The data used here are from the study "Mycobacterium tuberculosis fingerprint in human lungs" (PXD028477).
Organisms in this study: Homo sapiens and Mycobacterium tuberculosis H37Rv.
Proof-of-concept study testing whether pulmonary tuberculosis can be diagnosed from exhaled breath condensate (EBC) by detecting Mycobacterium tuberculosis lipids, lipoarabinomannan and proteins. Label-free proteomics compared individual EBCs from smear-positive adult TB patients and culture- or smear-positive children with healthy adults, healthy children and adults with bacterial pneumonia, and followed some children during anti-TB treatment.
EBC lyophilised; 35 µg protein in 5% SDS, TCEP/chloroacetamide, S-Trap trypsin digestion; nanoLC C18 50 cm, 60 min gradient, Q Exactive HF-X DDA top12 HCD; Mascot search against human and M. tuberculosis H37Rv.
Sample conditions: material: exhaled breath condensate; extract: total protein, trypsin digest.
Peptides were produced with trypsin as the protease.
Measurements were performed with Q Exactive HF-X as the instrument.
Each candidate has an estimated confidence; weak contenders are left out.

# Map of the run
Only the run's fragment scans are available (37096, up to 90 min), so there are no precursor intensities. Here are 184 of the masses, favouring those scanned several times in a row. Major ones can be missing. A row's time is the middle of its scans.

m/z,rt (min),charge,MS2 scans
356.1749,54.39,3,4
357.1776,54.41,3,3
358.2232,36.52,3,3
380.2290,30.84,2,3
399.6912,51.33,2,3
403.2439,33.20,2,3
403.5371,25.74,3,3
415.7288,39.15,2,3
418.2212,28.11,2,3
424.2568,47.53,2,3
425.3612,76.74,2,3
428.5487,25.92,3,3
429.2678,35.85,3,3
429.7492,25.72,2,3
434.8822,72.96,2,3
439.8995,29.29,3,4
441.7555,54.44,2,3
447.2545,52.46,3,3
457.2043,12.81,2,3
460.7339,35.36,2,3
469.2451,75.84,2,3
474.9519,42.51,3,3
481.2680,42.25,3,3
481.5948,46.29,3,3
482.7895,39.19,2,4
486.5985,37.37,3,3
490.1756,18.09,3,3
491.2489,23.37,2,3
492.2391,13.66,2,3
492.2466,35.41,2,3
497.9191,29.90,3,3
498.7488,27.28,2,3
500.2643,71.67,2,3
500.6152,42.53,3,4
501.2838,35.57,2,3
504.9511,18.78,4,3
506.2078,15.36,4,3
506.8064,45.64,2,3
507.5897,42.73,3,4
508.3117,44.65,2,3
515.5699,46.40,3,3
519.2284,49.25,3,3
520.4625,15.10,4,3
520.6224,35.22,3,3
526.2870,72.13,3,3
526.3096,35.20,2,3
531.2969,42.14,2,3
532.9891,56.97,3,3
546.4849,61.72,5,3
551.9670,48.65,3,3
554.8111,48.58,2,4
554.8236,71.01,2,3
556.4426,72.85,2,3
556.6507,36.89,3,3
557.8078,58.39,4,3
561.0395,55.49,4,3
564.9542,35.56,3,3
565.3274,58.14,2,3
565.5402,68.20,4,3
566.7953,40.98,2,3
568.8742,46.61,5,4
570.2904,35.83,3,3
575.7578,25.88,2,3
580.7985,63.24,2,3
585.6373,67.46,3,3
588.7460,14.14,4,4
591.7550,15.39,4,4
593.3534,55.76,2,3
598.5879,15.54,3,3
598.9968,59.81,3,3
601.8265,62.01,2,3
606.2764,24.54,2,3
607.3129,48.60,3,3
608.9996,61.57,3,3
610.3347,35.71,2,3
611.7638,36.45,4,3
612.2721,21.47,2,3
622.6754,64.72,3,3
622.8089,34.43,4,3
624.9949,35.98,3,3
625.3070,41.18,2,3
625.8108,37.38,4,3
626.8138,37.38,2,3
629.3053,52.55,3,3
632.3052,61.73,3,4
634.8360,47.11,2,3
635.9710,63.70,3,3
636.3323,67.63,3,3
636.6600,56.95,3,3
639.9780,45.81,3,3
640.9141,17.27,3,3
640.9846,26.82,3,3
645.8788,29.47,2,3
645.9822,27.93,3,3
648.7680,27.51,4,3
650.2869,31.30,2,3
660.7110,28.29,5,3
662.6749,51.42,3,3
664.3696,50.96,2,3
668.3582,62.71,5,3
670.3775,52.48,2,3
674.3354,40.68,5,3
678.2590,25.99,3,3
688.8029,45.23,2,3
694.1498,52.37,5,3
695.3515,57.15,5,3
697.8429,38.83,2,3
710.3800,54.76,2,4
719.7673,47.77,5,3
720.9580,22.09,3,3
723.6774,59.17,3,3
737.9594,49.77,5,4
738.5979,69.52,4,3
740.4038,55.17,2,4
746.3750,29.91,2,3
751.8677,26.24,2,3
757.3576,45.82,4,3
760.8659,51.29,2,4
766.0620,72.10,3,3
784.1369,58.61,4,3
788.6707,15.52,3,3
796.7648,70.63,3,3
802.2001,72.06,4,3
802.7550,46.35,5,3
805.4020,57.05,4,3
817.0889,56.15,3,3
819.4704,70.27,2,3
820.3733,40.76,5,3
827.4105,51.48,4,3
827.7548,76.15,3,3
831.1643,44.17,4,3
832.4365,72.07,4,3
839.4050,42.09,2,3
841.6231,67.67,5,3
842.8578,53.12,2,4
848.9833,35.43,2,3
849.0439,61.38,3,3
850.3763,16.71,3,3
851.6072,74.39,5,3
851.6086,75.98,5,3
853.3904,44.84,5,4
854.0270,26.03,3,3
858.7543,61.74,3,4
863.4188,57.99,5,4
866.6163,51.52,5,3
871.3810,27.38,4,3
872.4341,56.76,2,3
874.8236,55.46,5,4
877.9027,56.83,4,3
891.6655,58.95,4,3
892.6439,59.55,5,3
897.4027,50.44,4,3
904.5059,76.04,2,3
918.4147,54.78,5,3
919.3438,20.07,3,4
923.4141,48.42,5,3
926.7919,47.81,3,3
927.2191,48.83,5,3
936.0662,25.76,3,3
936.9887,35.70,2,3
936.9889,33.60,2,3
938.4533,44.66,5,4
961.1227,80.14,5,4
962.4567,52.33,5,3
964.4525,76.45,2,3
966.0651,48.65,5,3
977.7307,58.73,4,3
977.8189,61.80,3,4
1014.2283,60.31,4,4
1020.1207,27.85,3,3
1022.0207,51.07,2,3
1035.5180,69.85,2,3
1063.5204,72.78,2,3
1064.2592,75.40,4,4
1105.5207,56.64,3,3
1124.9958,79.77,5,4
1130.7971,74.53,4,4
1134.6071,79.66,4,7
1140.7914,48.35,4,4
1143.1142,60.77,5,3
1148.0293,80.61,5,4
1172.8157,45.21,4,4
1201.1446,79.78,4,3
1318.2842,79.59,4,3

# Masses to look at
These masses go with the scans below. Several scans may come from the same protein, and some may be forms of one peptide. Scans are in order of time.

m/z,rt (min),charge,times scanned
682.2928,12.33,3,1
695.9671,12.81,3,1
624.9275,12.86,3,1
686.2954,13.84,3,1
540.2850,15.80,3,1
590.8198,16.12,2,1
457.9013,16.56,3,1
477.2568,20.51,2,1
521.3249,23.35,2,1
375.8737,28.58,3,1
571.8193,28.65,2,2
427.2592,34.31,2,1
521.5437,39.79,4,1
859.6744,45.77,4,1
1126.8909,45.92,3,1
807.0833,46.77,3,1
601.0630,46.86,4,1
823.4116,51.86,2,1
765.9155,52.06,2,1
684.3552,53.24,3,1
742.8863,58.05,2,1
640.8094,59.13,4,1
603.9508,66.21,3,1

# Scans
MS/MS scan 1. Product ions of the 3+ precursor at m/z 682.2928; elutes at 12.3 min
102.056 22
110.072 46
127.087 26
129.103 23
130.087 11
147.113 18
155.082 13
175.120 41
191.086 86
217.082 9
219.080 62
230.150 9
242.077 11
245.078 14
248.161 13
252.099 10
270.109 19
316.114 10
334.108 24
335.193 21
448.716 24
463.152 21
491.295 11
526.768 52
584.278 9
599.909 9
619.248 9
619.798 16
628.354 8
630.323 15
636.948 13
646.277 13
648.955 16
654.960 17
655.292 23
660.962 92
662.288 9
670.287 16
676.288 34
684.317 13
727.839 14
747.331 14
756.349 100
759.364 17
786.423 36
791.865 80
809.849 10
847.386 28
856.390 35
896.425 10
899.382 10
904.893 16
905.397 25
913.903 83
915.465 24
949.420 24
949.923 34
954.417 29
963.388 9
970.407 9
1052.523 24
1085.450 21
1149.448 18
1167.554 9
Rank 1: M[Oxidation]ADEAGSEADHEGTHSTKR [99%]
Source protein: Fibrinogen alpha chain (FGA, P02671)
Interpreted peaks: 175.120 is y1, 491.295 is y4, 628.354 is y5, 786.423 is y7, 915.465 is y8, 1052.523 is y9, 526.768 is y9^2, 1167.554 is y10, 584.278 is y10^2, 619.798 is y11^2, 684.317 is y12^2, 727.839 is y13^2, 756.349 is y14^2, 791.865 is y15^2, 856.390 is y16^2, 913.903 is y17^2, 949.420 is y18^2, 219.080 is b2, 334.108 is b3, 463.152 is b4, 847.386 is y16-H2O^2, 904.893 is y17-H2O^2, 905.397 is y17-NH3^2, 155.082 is b2-CH4SO, 270.109 is b3-CH4SO, 191.086 is a2, 660.962 is precursor-CH4SO^3, 676.288 is precursor-H2O^3, 217.082 is int(SE), 230.150 is int(TK), 245.078 is int(DE), 316.114 is int(ADE), 102.056 is imm E, 110.072 is imm H, 949.923 is y18^2 iso1

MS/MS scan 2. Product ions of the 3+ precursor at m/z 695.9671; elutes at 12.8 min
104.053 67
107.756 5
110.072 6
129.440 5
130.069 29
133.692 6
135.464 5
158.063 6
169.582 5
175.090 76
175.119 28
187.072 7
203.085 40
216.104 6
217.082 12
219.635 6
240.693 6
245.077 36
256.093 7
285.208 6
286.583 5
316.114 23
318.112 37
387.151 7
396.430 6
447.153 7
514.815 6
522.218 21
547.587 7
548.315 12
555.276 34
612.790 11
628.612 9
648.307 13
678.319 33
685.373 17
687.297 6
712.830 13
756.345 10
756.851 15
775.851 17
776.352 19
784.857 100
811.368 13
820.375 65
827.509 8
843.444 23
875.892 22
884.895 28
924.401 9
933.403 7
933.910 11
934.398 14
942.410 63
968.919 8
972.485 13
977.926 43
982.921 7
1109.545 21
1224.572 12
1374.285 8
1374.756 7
Rank 1: MADEAGSEADHEGTHSTK[Carbamidomethyl]R [70%]
Source protein: Fibrinogen alpha chain (FGA, P02671), if the peptide is right
Interpreted peaks: 175.119 is y1, 548.315 is y4, 685.373 is y5, 843.444 is y7, 972.485 is y8, 1109.545 is y9, 555.276 is y9^2, 1224.572 is y10, 612.790 is y10^2, 648.307 is y11^2, 712.830 is y12^2, 756.345 is y13^2, 784.857 is y14^2, 820.375 is y15^2, 884.895 is y16^2, 942.410 is y17^2, 628.612 is y17^3, 977.926 is y18^2, 203.085 is b2, 318.112 is b3, 447.153 is b4, 775.851 is y14-H2O^2, 811.368 is y15-H2O^2, 875.892 is y16-H2O^2, 933.403 is y17-H2O^2, 968.919 is y18-H2O^2, 175.090 is a2, 187.072 is int(AD), 217.082 is int(SE), 245.077 is int(DE), 316.114 is int(ADE), 387.151 is int(ADEA), 104.053 is imm M, 110.072 is imm H, 756.851 is y13^2 iso1, 776.352 is y14-H2O^2 iso1, 933.910 is y17-H2O^2 iso1

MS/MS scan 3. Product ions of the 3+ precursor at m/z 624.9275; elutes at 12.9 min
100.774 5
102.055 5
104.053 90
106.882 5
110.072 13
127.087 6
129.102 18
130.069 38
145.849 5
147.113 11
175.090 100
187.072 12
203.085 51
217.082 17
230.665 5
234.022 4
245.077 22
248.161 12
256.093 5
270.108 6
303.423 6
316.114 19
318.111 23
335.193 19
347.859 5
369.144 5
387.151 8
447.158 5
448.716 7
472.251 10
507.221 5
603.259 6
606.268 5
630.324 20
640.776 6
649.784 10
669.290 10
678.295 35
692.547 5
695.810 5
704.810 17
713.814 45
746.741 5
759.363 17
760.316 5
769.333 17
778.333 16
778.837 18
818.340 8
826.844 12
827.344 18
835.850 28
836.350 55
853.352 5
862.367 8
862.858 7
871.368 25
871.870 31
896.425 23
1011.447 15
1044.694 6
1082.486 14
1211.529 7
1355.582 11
Rank 1: MADEAGSEADHEGTHSTK [99%]
Source protein: Fibrinogen alpha chain (FGA, P02671)
Interpreted peaks: 147.113 is y1, 248.161 is y2, 335.193 is y3, 472.251 is y4, 630.324 is y6, 759.363 is y7, 896.425 is y8, 448.716 is y8^2, 1011.447 is y9, 1082.486 is y10, 1211.529 is y11, 606.268 is y11^2, 649.784 is y12^2, 1355.582 is y13, 678.295 is y13^2, 713.814 is y14^2, 778.333 is y15^2, 835.850 is y16^2, 871.368 is y17^2, 203.085 is b2, 318.111 is b3, 447.158 is b4, 129.102 is y1-H2O, 640.776 is y12-H2O^2, 669.290 is y13-H2O^2, 704.810 is y14-H2O^2, 769.333 is y15-H2O^2, 826.844 is y16-H2O^2, 862.367 is y17-H2O^2, 862.858 is y17-NH3^2, 175.090 is a2, 187.072 is int(AD), 217.082 is int(SE), 245.077 is int(DE), 316.114 is int(ADE), 387.151 is int(ADEA), 102.055 is imm E, 104.053 is imm M, 110.072 is imm H, 778.837 is y15^2 iso1, 827.344 is y16-H2O^2 iso1, 836.350 is y16^2 iso1, 871.870 is y17^2 iso1

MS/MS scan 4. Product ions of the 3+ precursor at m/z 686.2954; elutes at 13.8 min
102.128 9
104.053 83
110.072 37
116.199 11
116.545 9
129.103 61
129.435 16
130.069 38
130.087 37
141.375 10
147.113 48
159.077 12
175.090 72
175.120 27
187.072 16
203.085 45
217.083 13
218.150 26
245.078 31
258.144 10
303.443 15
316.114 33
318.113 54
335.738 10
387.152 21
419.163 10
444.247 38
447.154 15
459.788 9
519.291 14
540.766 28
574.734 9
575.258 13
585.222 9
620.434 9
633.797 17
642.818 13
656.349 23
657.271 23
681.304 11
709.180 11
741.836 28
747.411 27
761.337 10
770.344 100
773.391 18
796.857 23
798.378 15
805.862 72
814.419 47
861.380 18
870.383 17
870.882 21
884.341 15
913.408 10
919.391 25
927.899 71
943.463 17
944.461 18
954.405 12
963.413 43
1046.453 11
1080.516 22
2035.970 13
Rank 1: MADEAGSEADHEGTHS[Formyl]TKR [40%] / MADEAGSEADHEGTHSTK[Formyl]R [35%] / MADEAGSEADHEGTHST[Formyl]KR [10%]
Source protein: Fibrinogen alpha chain (FGA, P02671)
Interpreted peaks for the leading candidate: 175.120 is y1, 519.291 is y4, 656.349 is y5, 814.419 is y7, 943.463 is y8, 1080.516 is y9, 540.766 is y9^2, 633.797 is y11^2, 741.836 is y13^2, 770.344 is y14^2, 805.862 is y15^2, 870.383 is y16^2, 927.899 is y17^2, 963.413 is y18^2, 203.085 is b2, 318.113 is b3, 447.154 is b4, 761.337 is y14-H2O^2, 796.857 is y15-H2O^2, 861.380 is y16-H2O^2, 919.391 is y17-NH3^2, 954.405 is y18-H2O^2, 175.090 is a2, 419.163 is a4, 159.077 is int(GT), 187.072 is int(AD), 217.083 is int(SE), 245.078 is int(DE), 316.114 is int(ADE), 387.152 is int(ADEA), 104.053 is imm M, 110.072 is imm H, 870.882 is y16^2 iso1, 944.461 is y8 iso1

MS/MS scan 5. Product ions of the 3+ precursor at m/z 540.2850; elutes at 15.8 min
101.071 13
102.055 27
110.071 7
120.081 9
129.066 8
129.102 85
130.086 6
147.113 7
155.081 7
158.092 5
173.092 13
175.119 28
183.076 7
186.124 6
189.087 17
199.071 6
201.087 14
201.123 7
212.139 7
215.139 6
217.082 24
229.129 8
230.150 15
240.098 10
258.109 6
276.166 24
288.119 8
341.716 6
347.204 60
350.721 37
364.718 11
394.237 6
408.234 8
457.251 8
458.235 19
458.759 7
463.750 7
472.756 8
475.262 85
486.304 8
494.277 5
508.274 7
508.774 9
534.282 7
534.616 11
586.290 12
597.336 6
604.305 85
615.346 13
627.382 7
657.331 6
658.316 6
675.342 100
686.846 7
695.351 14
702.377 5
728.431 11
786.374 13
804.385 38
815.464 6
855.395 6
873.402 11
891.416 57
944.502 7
Rank 1: TKKQELSEAEQATR [99%]
Source protein: Complement C3 (C3, P01024)
Interpreted peaks: 175.119 is y1, 276.166 is y2, 347.204 is y3, 475.262 is y4, 604.305 is y5, 675.342 is y6, 804.385 is y7, 891.416 is y8, 695.351 is y12^2, 230.150 is b2, 486.304 is b4, 615.346 is b5, 728.431 is b6, 364.718 is b6^2, 815.464 is b7, 408.234 is b7^2, 944.502 is b8, 472.756 is b8^2, 508.274 is b9^2, 158.092 is y1-NH3, 457.251 is y4-H2O, 458.235 is y4-NH3, 229.129 is y4-H2O^2, 586.290 is y5-H2O, 657.331 is y6-H2O, 658.316 is y6-NH3, 786.374 is y7-H2O, 873.402 is y8-H2O, 212.139 is b2-H2O, 597.336 is b5-H2O, 463.750 is b8-H2O^2, 534.282 is precursor-H2O^3, 155.081 is int(AT-H2O), 173.092 is int(AT), 183.076 is int(EA-H2O), 189.087 is int(SE-CO), 199.071 is int(SE-H2O), 201.087 is int(EA), 201.123 is int(LS), 217.082 is int(SE), 240.098 is int(QE-H2O), 258.109 is int(QE), 288.119 is int(SEA), 101.071 is imm Q, 102.055 is imm E, 534.616 is precursor-H2O^3 iso1

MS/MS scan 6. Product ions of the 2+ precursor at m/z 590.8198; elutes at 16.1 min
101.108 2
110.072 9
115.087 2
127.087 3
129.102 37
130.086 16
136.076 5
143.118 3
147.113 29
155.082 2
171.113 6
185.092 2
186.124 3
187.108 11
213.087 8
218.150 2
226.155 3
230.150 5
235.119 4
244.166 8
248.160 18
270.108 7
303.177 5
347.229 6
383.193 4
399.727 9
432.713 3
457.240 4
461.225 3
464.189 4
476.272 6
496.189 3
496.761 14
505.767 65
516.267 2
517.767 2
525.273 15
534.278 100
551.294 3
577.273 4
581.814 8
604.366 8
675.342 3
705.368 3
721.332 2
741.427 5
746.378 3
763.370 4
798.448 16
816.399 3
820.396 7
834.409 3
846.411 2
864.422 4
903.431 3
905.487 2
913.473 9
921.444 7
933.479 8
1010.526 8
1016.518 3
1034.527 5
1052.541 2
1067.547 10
Rank 1: IGPDGHKEVTK [99%]
Source protein: Fibrinogen alpha chain (FGA, P02671)
Interpreted peaks: 147.113 is y1, 248.160 is y2, 347.229 is y3, 476.272 is y4, 604.366 is y5, 741.427 is y6, 798.448 is y7, 399.727 is y7^2, 913.473 is y8, 457.240 is y8^2, 1010.526 is y9, 505.767 is y9^2, 1067.547 is y10, 534.278 is y10^2, 171.113 is b2, 383.193 is b4, 577.273 is b6, 705.368 is b7, 834.409 is b8, 933.479 is b9, 1034.527 is b10, 517.767 is b10^2, 129.102 is y1-H2O, 130.086 is y1-NH3, 230.150 is y2-H2O, 496.761 is y9-H2O^2, 525.273 is y10-H2O^2, 816.399 is b8-H2O, 1016.518 is b10-H2O, 143.118 is a2, 905.487 is a9, 581.814 is precursor-H2O^2, 127.087 is int(GP-CO), 155.082 is int(GP), 185.092 is int(PD-CO), 213.087 is int(PD), 270.108 is int(GPD), 101.108 is imm K, 110.072 is imm H

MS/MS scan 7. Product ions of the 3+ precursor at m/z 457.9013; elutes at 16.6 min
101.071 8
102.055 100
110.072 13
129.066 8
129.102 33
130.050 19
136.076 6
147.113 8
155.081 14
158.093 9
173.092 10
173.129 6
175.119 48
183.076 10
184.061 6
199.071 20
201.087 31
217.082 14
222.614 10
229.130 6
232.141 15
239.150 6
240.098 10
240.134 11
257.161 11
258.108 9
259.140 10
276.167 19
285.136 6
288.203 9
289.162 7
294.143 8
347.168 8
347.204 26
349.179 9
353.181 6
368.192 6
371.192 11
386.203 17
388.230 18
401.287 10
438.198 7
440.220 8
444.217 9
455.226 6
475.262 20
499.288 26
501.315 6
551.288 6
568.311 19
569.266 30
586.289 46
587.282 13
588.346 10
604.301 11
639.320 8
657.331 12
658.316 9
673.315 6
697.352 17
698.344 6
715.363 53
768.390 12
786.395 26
Compared with scan 5, the neutral mass is about 247.15 Da lighter. Shared peaks include that scan's y1, y2, y3 and y4.
Rank 1: KQELSEAE[Dehydrated]QATR [85%]
Source protein: Complement C3 (C3, P01024)
Interpreted peaks: 175.119 is y1, 276.167 is y2, 347.204 is y3, 475.262 is y4, 586.289 is y5, 657.331 is y6, 257.161 is b2, 386.203 is b3, 499.288 is b4, 715.363 is b6, 786.395 is b7, 158.093 is y1-NH3, 259.140 is y2-NH3, 229.130 is y4-H2O^2, 569.266 is y5-NH3, 285.136 is y5-NH3^2, 639.320 is y6-H2O, 239.150 is b2-H2O, 240.134 is b2-NH3, 368.192 is b3-H2O, 568.311 is b5-H2O, 697.352 is b6-H2O, 349.179 is b6-H2O^2, 768.390 is b7-H2O, 155.081 is int(AE[Dehydrated]-CO), 173.092 is int(AT), 183.076 is int(AE[Dehydrated]), 199.071 is int(SE-H2O), 201.087 is int(EA), 217.082 is int(SE), 240.098 is int(E[Dehydrated]Q), 258.108 is int(QE), 353.181 is int(QEL-H2O), 371.192 is int(QEL), 101.071 is imm Q, 102.055 is imm E

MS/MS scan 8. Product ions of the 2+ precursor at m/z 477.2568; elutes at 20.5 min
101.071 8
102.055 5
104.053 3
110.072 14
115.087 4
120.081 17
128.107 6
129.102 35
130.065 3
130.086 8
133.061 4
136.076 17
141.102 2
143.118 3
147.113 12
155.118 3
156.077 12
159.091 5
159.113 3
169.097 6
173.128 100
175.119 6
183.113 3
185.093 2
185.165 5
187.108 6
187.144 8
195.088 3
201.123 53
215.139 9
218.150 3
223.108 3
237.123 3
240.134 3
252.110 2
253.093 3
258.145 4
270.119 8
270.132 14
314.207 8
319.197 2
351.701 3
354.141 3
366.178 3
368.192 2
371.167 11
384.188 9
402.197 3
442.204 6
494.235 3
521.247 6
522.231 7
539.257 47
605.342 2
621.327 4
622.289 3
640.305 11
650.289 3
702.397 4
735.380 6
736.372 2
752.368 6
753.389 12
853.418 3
Rank 1: TVLTPATNH [99%]
Source protein: Complement C3 (C3, P01024)
Interpreted peaks: 156.077 is y1, 270.119 is y2, 371.167 is y3, 442.204 is y4, 539.257 is y5, 270.132 is y5^2, 640.305 is y6, 753.389 is y7, 201.123 is b2, 314.207 is b3, 252.110 is y2-H2O, 253.093 is y2-NH3, 354.141 is y3-NH3, 521.247 is y5-H2O, 522.231 is y5-NH3, 622.289 is y6-H2O, 735.380 is y7-H2O, 368.192 is y7-H2O^2, 183.113 is b2-H2O, 173.128 is a2, 141.102 is int(PA-CO), 169.097 is int(PA), 187.144 is int(LT-CO), 215.139 is int(LT), 384.188 is int(PATN), 110.072 is imm H

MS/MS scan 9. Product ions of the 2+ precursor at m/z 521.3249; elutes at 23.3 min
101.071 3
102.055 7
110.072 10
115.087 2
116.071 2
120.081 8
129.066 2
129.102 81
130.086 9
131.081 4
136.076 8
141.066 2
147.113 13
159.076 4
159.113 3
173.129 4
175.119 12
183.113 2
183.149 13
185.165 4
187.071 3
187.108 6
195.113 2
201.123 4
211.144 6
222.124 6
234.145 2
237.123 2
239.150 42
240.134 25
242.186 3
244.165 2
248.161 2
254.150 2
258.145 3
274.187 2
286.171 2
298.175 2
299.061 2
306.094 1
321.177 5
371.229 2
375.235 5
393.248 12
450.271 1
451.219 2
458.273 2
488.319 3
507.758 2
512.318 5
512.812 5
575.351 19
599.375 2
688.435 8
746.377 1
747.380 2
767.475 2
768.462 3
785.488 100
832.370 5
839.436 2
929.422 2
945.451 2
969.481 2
Rank 1: QKPLSITVR [99%]
Source protein: Complement C3 (C3, P01024)
Interpreted peaks: 175.119 is y1, 274.187 is y2, 375.235 is y3, 488.319 is y4, 575.351 is y5, 688.435 is y6, 785.488 is y7, 393.248 is y7^2, 768.462 is b7, 767.475 is y7-H2O, 239.150 is b2-H2O, 240.134 is b2-NH3, 450.271 is b4-NH3, 101.071 is a1, 512.318 is precursor-H2O^2, 512.812 is precursor-NH3^2, 173.129 is int(LS-CO), 183.113 is int(LS-H2O), 183.149 is int(PL-CO), 201.123 is int(LS), 211.144 is int(PL), 298.175 is int(PLS)

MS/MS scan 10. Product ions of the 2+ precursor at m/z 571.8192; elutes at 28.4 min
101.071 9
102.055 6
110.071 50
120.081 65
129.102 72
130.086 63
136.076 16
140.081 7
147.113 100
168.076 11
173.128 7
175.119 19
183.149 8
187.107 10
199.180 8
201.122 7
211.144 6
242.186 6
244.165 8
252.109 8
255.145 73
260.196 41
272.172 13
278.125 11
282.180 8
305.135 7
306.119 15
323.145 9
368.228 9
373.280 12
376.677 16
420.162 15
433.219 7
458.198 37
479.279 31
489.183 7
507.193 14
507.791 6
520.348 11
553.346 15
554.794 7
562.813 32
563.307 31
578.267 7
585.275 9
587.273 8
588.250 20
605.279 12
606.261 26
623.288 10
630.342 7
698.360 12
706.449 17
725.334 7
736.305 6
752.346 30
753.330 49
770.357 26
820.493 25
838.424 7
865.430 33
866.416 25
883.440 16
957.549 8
Rank 1: QGHNSVFLIK [99%]
Source protein: Hemopexin (HPX, P02790)
Interpreted peaks: 147.113 is y1, 260.196 is y2, 373.280 is y3, 520.348 is y4, 706.449 is y6, 820.493 is y7, 957.549 is y8, 479.279 is y8^2, 507.791 is y9^2, 323.145 is b3, 623.288 is b6, 770.357 is b7, 883.440 is b8, 129.102 is y1-H2O, 130.086 is y1-NH3, 242.186 is y2-H2O, 168.076 is b2-H2O, 305.135 is b3-H2O, 306.119 is b3-NH3, 420.162 is b4-NH3, 507.193 is b5-NH3, 605.279 is b6-H2O, 606.261 is b6-NH3, 752.346 is b7-H2O, 753.330 is b7-NH3, 376.677 is b7-H2O^2, 865.430 is b8-H2O, 866.416 is b8-NH3, 433.219 is b8-H2O^2, 101.071 is a1, 562.813 is precursor-H2O^2, 563.307 is precursor-NH3^2, 187.107 is int(SV), 252.109 is int(HN), 110.071 is imm H, 120.081 is imm F

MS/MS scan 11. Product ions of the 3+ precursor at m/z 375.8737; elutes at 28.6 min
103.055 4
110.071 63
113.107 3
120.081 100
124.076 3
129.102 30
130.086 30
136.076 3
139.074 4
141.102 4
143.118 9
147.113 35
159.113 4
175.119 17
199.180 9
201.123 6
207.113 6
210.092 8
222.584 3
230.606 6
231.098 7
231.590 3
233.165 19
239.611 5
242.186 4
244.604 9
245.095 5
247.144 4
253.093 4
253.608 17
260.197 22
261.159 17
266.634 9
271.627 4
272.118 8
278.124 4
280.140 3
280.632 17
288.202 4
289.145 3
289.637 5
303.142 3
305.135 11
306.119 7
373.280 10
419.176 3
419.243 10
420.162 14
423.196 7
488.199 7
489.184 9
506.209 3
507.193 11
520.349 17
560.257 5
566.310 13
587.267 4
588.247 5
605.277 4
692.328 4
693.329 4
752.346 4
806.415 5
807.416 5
Against scan 10, this peptide measures about 17.02 Da lighter. The peaks in common include that scan's y1, y2, y3 and y4. Shifted by that mass: scan 10's b3 to 306.119.
Rank 1: [Gln->pyro-Glu]-QGHNSVFLIK [99%]
Source protein: Hemopexin (HPX, P02790)
Interpreted peaks: 147.113 is y1, 260.197 is y2, 373.280 is y3, 520.349 is y4, 306.119 is b3, 420.162 is b4, 507.193 is b5, 129.102 is y1-H2O, 130.086 is y1-NH3, 242.186 is y2-H2O, 489.184 is b5-H2O, 245.095 is b5-H2O^2, 588.247 is b6-H2O, 278.124 is a3, 233.165 is int(FL-CO), 247.144 is int(VF), 261.159 is int(FL), 110.071 is imm H, 120.081 is imm F
Probable second peptide in the scan: HDLGHFMLR (3+), giving 175.119 is y1, 253.093 is b2, 288.202 is y2, 419.243 is y3, 423.196 is b4, 560.257 is b5, 566.310 is y4

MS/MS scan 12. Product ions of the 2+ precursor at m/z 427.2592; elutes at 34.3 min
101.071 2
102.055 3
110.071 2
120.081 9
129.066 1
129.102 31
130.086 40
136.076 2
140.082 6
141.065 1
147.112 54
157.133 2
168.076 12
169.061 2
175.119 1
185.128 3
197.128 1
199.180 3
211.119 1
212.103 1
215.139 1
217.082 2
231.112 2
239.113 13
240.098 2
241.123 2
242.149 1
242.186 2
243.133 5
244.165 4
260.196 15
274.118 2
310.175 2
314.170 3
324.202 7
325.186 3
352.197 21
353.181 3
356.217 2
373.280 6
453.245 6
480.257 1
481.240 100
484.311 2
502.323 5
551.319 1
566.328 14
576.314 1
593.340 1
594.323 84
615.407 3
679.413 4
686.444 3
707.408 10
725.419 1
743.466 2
Rank 1: HTIEILK [98%]
Source protein: ATP-dependent Clp protease ATP-binding subunit ClpC1 (clpC1, P9WPC9, Mycobacterium tuberculosis)
Interpreted peaks: 147.112 is y1, 260.196 is y2, 373.280 is y3, 502.323 is y4, 615.407 is y5, 239.113 is b2, 352.197 is b3, 481.240 is b4, 241.123 is b4^2, 594.323 is b5, 707.408 is b6, 129.102 is y1-H2O, 130.086 is y1-NH3, 242.186 is y2-H2O, 484.311 is y4-H2O, 576.314 is b5-H2O, 211.119 is a2, 324.202 is a3, 453.245 is a4, 566.328 is a5, 679.413 is a6, 197.128 is int(TI-H2O), 215.139 is int(TI), 243.133 is int(IE), 356.217 is int(IEI), 102.055 is imm E, 110.071 is imm H

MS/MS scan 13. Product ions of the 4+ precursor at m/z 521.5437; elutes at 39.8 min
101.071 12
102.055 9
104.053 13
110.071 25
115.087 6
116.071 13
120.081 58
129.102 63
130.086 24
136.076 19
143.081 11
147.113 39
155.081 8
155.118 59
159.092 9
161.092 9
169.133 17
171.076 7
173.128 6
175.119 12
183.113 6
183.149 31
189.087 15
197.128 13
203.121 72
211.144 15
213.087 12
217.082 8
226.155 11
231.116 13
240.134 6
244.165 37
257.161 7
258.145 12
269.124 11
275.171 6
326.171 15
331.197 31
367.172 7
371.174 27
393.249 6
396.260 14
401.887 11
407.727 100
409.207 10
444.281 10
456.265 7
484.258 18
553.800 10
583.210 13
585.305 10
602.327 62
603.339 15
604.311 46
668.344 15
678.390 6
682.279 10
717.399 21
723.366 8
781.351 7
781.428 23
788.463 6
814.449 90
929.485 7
Rank 1: MKPVPDLVPGNFK[Carbamidomethyl]SQLQK [90%]
Source protein: Fibrinogen alpha chain (FGA, P02671)
Interpreted peaks: 147.113 is y1, 275.171 is y2, 603.339 is y5, 788.463 is y6, 553.800 is y9^2, 602.327 is y10^2, 401.887 is y10^3, 814.449 is y14^2, 456.265 is b4, 668.344 is b6, 781.428 is b7, 129.102 is y1-H2O, 130.086 is y1-NH3, 257.161 is y2-H2O, 258.145 is y2-NH3, 269.124 is int(PGN), 326.171 is int(PDL), 409.207 is int(PVPD), 101.071 is imm Q, 104.053 is imm M, 120.081 is imm F

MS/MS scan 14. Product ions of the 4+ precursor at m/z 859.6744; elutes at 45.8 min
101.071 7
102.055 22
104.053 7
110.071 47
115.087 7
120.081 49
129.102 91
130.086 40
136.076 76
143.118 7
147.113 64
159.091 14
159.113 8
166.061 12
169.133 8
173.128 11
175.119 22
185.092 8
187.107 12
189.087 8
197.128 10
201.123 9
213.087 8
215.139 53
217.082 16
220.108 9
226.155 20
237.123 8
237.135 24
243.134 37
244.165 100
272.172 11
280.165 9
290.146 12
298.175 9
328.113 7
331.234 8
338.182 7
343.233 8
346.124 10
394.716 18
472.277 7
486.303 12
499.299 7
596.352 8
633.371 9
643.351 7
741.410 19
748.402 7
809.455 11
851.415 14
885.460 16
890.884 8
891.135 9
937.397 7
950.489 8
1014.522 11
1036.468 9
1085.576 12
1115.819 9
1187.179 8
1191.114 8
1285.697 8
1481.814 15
Rank 1: no reliable match

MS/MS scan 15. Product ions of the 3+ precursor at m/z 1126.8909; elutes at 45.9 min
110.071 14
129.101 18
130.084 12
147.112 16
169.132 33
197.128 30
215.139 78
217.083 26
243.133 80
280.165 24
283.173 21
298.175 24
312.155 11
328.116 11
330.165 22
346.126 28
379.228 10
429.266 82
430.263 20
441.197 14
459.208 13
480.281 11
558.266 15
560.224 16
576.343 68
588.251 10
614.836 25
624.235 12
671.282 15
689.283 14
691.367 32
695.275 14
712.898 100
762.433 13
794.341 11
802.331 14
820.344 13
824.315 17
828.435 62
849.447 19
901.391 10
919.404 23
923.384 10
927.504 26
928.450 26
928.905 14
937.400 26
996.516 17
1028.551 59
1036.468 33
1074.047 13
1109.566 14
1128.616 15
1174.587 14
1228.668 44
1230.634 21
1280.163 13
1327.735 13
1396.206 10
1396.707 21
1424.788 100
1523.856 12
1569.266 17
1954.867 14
Rank 1: LESEETMVLEAHDAQGDVPVTVTVHDFPGKK [99%]
Source protein: Complement C3 (C3, P01024)
Interpreted peaks: 147.112 is y1, 828.435 is y7, 927.504 is y8, 1028.551 is y9, 1228.668 is y11, 614.836 is y11^2, 1327.735 is y12, 1424.788 is y13, 712.898 is y13^2, 1523.856 is y14, 762.433 is y14^2, 1074.047 is y20^2, 1109.566 is y21^2, 1230.634 is y23^2, 1280.163 is y24^2, 1396.206 is y26^2, 243.133 is b2, 330.165 is b3, 459.208 is b4, 588.251 is b5, 820.344 is b7, 919.404 is b8, 1954.867 is b18, 129.101 is y1-H2O, 130.084 is y1-NH3, 280.165 is y5-NH3^2, 996.516 is y19-H2O^2, 312.155 is b3-H2O, 441.197 is b4-H2O, 671.282 is b6-H2O, 802.331 is b7-H2O, 901.391 is b8-H2O, 215.139 is a2, 169.132 is int(VP-CO), 197.128 is int(VP), 217.083 is int(ES), 298.175 is int(PVT), 328.116 is int(ESE-H2O), 346.126 is int(ESE), 110.071 is imm H, 1396.707 is y26^2 iso1

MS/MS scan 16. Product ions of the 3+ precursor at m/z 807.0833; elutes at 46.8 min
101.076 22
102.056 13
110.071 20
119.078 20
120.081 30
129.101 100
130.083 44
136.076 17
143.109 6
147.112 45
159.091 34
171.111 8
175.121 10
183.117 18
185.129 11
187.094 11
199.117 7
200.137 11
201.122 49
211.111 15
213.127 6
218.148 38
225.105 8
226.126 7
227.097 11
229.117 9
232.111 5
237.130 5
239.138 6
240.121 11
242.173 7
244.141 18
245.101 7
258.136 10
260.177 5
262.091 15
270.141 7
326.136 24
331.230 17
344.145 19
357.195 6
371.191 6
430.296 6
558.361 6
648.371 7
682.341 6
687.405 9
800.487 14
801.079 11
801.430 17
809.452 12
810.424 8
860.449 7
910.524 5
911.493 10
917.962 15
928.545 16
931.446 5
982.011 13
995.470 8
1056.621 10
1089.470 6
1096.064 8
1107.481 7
Rank 1: EVDLKDYEDQQKQLEQVIAK [99%]
Source protein: Fibrinogen alpha chain (FGA, P02671)
Interpreted peaks: 147.112 is y1, 218.148 is y2, 331.230 is y3, 430.296 is y4, 558.361 is y5, 687.405 is y6, 800.487 is y7, 928.545 is y8, 860.449 is y14^2, 917.962 is y15^2, 982.011 is y16^2, 1096.064 is y18^2, 229.117 is b2, 344.145 is b3, 1107.481 is b9, 931.446 is b15^2, 995.470 is b16^2, 129.101 is y1-H2O, 200.137 is y2-H2O, 910.524 is y8-H2O, 648.371 is y11-NH3^2, 211.111 is b2-H2O, 326.136 is b3-H2O, 682.341 is b6-H2O, 1089.470 is b9-H2O, 102.056 is a1, 201.122 is a2, 801.079 is precursor-H2O^3, 185.129 is int(IA), 371.191 is int(QLE), 136.076 is imm Y

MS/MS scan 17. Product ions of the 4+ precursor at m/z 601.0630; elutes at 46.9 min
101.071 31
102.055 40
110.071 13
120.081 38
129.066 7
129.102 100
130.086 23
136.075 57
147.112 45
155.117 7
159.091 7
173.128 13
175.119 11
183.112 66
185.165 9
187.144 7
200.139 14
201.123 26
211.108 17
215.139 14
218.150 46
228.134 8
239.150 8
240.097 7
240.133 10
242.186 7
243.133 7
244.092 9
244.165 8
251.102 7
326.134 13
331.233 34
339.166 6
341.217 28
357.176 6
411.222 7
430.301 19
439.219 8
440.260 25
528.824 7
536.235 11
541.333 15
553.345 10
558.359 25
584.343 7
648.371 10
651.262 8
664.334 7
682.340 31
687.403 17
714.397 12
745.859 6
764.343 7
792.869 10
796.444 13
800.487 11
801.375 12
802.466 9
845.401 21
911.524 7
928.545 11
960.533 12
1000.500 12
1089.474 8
Rank 1: EVDLKD[Dehydrated]YEDQQKQLEQVIAK [40%] / EVD[Dehydrated]LKDYEDQQKQLEQVIAK [25%] / E[Dehydrated]VDLKDYEDQQKQLEQVIAK [10%] / EVDLKDYE[Dehydrated]DQQKQLEQVIAK [10%]
Source protein: Fibrinogen alpha chain (FGA, P02671)
Interpreted peaks for the leading candidate: 147.112 is y1, 218.150 is y2, 331.233 is y3, 430.301 is y4, 558.359 is y5, 687.403 is y6, 800.487 is y7, 928.545 is y8, 528.824 is y9^2, 714.397 is y12^2, 682.340 is b6, 845.401 is b7, 1089.474 is b9, 801.375 is b13^2, 129.102 is y1-H2O, 130.086 is y1-NH3, 200.139 is y2-H2O, 541.333 is y5-NH3, 911.524 is y8-NH3, 584.343 is y10-NH3^2, 648.371 is y11-NH3^2, 211.108 is b2-H2O, 326.134 is b3-H2O, 439.219 is b4-H2O, 664.334 is b6-H2O, 536.235 is b9-H2O^2, 792.869 is b13-NH3^2, 102.055 is a1, 201.123 is a2, 215.139 is int(LE-CO), 228.134 is int(QV), 242.186 is int(LK), 243.133 is int(LE), 244.092 is int(DQ), 339.166 is int(EQV-H2O), 341.217 is int(QVI), 357.176 is int(EQV), 101.071 is imm Q, 136.075 is imm Y

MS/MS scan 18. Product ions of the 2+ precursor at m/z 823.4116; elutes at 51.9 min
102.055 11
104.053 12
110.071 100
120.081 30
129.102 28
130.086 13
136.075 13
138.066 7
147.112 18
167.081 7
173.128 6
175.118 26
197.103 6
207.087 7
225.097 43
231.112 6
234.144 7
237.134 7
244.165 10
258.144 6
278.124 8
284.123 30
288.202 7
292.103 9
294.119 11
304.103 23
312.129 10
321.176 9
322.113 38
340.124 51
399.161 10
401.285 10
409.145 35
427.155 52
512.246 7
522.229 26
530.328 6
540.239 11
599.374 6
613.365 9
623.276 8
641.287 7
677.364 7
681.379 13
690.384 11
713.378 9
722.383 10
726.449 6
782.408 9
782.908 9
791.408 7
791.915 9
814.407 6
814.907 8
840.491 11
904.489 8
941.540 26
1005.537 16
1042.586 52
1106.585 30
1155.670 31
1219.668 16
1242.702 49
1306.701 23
Rank 1: DSHSLTTNIM[Oxidation]EILR [99%]
Source protein: Fibrinogen alpha chain (FGA, P02671)
Interpreted peaks: 175.118 is y1, 288.202 is y2, 401.285 is y3, 530.328 is y4, 677.364 is y5, 904.489 is y7, 1005.537 is y8, 1106.585 is y9, 1219.668 is y10, 1306.701 is y11, 722.383 is y12^2, 340.124 is b3, 427.155 is b4, 540.239 is b5, 641.287 is b6, 623.276 is b11^2, 613.365 is y5-CH4SO, 726.449 is y6-CH4SO, 840.491 is y7-CH4SO, 941.540 is y8-CH4SO, 1042.586 is y9-CH4SO, 1155.670 is y10-CH4SO, 1242.702 is y11-CH4SO, 690.384 is y12-CH4SO^2, 713.378 is y12-H2O^2, 322.113 is b3-H2O, 409.145 is b4-H2O, 522.229 is b5-H2O, 312.129 is a3, 399.161 is a4, 512.246 is a5, 791.408 is precursor-CH4SO^2, 814.407 is precursor-H2O^2, 197.103 is int(SH-CO), 207.087 is int(SH-H2O), 225.097 is int(SH), 102.055 is imm E, 104.053 is imm M, 110.071 is imm H, 791.915 is precursor-CH4SO^2 iso1, 814.907 is precursor-H2O^2 iso1

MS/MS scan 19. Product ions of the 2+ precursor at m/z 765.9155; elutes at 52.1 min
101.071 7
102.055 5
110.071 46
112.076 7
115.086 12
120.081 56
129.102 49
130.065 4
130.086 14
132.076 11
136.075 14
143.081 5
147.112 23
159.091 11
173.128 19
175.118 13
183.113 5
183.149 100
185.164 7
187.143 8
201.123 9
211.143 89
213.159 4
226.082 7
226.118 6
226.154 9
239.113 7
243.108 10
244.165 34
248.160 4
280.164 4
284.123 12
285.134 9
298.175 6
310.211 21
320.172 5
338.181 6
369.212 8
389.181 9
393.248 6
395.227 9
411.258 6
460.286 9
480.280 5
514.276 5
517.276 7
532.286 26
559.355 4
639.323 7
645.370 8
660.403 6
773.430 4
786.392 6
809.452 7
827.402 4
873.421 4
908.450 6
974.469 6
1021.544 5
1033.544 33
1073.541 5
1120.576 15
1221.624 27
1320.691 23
Rank 1: PIVTSPYQIHFTK [99%]
Source protein: Complement C3 (C3, P01024)
Interpreted peaks: 147.112 is y1, 248.160 is y2, 395.227 is y3, 532.286 is y4, 645.370 is y5, 773.430 is y6, 1033.544 is y8, 517.276 is y8^2, 1120.576 is y9, 1221.624 is y10, 1320.691 is y11, 211.143 is b2, 310.211 is b3, 411.258 is b4, 129.102 is y1-H2O, 130.086 is y1-NH3, 514.276 is y4-H2O, 393.248 is b4-H2O, 480.280 is b5-H2O, 183.149 is a2, 173.128 is int(VT-CO), 183.113 is int(VT-H2O), 185.164 is int(IV-CO), 201.123 is int(VT), 213.159 is int(IV), 285.134 is int(HF), 389.181 is int(PYQ), 639.323 is int(PYQIH), 786.392 is int(PYQIHF), 101.071 is imm Q, 110.071 is imm H, 120.081 is imm F, 136.075 is imm Y

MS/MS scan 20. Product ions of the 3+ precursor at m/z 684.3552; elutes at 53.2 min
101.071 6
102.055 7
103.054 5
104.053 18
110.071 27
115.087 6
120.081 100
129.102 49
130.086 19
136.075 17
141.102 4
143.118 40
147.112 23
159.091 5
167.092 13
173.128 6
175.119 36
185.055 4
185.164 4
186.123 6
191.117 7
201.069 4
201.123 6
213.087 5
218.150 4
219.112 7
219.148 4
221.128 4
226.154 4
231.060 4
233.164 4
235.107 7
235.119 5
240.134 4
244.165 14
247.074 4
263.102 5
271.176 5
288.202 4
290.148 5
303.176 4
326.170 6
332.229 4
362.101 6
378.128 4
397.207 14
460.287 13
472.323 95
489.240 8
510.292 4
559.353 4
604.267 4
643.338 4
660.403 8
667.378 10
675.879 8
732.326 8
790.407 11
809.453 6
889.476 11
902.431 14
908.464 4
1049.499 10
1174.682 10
Rank 1: K[Carbamidomethyl]VEGTAFVIFGIQDGEQR [55%] / KVE[Carbamidomethyl]GTAFVIFGIQDGEQR [15%]
Source protein: Complement C3 (C3, P01024), if the peptide is right
Interpreted peaks for the leading candidate: 175.119 is y1, 303.176 is y2, 489.240 is y4, 604.267 is y5, 732.326 is y6, 902.431 is y8, 1049.499 is y9, 643.338 is b6, 790.407 is b7, 889.476 is b8, 397.207 is b3-NH3, 101.071 is imm Q, 102.055 is imm E, 120.081 is imm F

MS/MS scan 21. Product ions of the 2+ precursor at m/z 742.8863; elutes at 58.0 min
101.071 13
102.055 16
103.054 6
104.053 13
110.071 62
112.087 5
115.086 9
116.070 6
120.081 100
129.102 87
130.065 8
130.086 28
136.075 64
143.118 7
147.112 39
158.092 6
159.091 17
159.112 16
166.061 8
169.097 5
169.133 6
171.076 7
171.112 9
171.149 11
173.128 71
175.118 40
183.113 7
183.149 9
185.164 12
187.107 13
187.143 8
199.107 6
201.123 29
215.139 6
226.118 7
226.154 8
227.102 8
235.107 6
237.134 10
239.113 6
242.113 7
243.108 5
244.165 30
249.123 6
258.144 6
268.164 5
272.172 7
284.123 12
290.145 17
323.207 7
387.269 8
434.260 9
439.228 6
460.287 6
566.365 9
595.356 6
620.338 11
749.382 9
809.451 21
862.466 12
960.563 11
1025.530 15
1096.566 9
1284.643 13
Rank 1: SISTAYLQ[Deamidated]WSSLK [99%]
Source protein: Immunoglobulin heavy variable 5-51 (IGHV5-51, A0A0C4DH38) (or a close relative)
Interpreted peaks: 147.112 is y1, 434.260 is y4, 620.338 is y5, 749.382 is y6, 862.466 is y7, 1025.530 is y8, 1096.566 is y9, 1284.643 is y11, 201.123 is b2, 129.102 is y1-H2O, 130.086 is y1-NH3, 183.113 is b2-H2O, 173.128 is a2, 136.075 is imm Y, 159.091 is imm W

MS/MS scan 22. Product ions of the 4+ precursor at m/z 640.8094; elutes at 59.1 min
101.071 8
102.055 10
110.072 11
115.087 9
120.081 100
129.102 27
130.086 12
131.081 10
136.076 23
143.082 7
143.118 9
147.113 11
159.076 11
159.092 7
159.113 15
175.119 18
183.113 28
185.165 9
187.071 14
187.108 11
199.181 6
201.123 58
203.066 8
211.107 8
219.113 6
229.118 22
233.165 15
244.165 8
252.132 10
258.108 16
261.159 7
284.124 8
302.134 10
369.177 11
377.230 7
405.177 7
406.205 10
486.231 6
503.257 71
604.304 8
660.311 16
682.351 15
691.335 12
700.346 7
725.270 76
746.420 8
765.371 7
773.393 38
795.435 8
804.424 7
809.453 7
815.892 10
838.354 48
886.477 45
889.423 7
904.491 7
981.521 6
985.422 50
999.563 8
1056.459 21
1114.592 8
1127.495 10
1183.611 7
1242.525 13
Rank 1: EVGTPHGIILDSVDAAFIC[Cysteinyl]PGSSR [40%]
Source protein: Hemopexin (HPX, P02790), if the peptide is right
Interpreted peaks: 175.119 is y1, 406.205 is y4, 503.257 is y5, 252.132 is y5^2, 725.270 is y6, 838.354 is y7, 985.422 is y8, 1056.459 is y9, 1127.495 is y10, 1242.525 is y11, 229.118 is b2, 904.491 is b9, 486.231 is y5-NH3, 211.107 is b2-H2O, 369.177 is b4-H2O, 660.311 is b7-H2O, 773.393 is b8-H2O, 886.477 is b9-H2O, 999.563 is b10-H2O, 1114.592 is b11-H2O, 102.055 is a1, 201.123 is a2, 115.087 is int(AA-CO), 131.081 is int(GT-CO), 143.082 is int(AA), 159.076 is int(GT), 159.113 is int(SV-CO), 187.071 is int(DA), 187.108 is int(SV), 203.066 is int(DS), 219.113 is int(AF), 233.165 is int(FI-CO), 258.108 is int(DAA), 261.159 is int(FI), 284.124 is int(DSV-H2O), 302.134 is int(DSV), 405.177 is int(DAAF), 110.072 is imm H, 120.081 is imm F

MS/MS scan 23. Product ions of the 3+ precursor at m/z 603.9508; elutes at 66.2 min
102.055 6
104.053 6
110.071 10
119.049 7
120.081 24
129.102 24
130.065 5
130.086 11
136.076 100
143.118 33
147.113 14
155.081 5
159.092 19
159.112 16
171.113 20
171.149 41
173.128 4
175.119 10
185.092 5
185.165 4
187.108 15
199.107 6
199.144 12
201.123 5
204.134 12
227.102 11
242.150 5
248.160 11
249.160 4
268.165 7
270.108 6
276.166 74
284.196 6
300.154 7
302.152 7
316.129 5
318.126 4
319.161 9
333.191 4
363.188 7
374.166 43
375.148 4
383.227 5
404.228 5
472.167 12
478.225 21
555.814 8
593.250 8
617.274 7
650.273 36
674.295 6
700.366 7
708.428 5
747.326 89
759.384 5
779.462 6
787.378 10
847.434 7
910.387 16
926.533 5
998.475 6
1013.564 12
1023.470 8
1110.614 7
Rank 1: GLEWMGIIYPGDSDTR [99%]
Source protein: Immunoglobulin heavy variable 5-51 (IGHV5-51, A0A0C4DH38)
Interpreted peaks: 175.119 is y1, 276.166 is y2, 478.225 is y4, 593.250 is y5, 650.273 is y6, 747.326 is y7, 374.166 is y7^2, 910.387 is y8, 1023.470 is y9, 171.113 is b2, 300.154 is b3, 617.274 is b5, 674.295 is b6, 787.378 is b7, 143.118 is a2, 759.384 is a7, 155.081 is int(PG), 270.108 is int(PGD), 284.196 is int(GII), 302.152 is int(MGI), 316.129 is int(EW), 318.126 is int(WM), 375.148 is int(WMG), 472.167 is int(PGDSD), 102.055 is imm E, 104.053 is imm M, 136.076 is imm Y, 159.092 is imm W

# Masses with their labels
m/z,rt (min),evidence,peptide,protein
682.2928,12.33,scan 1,M[Oxidation]ADEAGSEADHEGTHSTKR,FGA
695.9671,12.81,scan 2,MADEAGSEADHEGTHSTK[Carbamidomethyl]R (uncertain),"FGA, if the peptide is right"
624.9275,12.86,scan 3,MADEAGSEADHEGTHSTK,FGA
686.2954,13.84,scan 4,MADEAGSEADHEGTHS[Formyl]TKR (site uncertain),FGA
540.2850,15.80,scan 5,TKKQELSEAEQATR,C3
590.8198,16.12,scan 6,IGPDGHKEVTK,FGA
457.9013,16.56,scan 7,KQELSEAE[Dehydrated]QATR,C3
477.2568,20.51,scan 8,TVLTPATNH,C3
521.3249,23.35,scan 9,QKPLSITVR,C3
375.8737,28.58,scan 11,[Gln->pyro-Glu]-QGHNSVFLIK,HPX
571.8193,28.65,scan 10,QGHNSVFLIK,HPX
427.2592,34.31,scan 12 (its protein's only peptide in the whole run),HTIEILK,clpC1 (rests on one peptide)
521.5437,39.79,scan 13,MKPVPDLVPGNFK[Carbamidomethyl]SQLQK,FGA
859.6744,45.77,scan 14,unknown,-
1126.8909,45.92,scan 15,LESEETMVLEAHDAQGDVPVTVTVHDFPGKK,C3
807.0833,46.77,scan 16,EVDLKDYEDQQKQLEQVIAK,FGA
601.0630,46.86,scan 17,EVDLKD[Dehydrated]YEDQQKQLEQVIAK (site uncertain),FGA
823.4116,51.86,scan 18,DSHSLTTNIM[Oxidation]EILR,FGA
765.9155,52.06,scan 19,PIVTSPYQIHFTK,C3
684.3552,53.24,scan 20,K[Carbamidomethyl]VEGTAFVIFGIQDGEQR (uncertain),"C3, if the peptide is right"
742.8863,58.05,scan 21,SISTAYLQ[Deamidated]WSSLK,IGHV5-51 (or a close relative)
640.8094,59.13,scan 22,EVGTPHGIILDSVDAAFIC[Cysteinyl]PGSSR (only a guess),"HPX, if the peptide is right"
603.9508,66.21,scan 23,GLEWMGIIYPGDSDTR,IGHV5-51

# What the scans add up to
- Scans 1, 3, 4, 6, 13, 16, 17 and 18: 6 peptides of Fibrinogen alpha chain (FGA, P02671). These scans cover residues 101-114, 191-210, 226-243, 470-480 and 603-621 of its 866 residues. Scan 2 may belong here too.
- Scans 5, 7, 8, 9, 15 and 19: 6 peptides of Complement C3 (C3, P01024). These scans cover residues 36-66, 74-82, 347-359 and 417-439 of its 1663 residues. Scan 20 may belong here too.
- Scans 21 and 23: 2 peptides of Immunoglobulin heavy variable 5-51 (IGHV5-51, A0A0C4DH38). These scans cover residues 63-78 and 94-106 of its 117 residues. 1 of the peptides could also come from a close relative.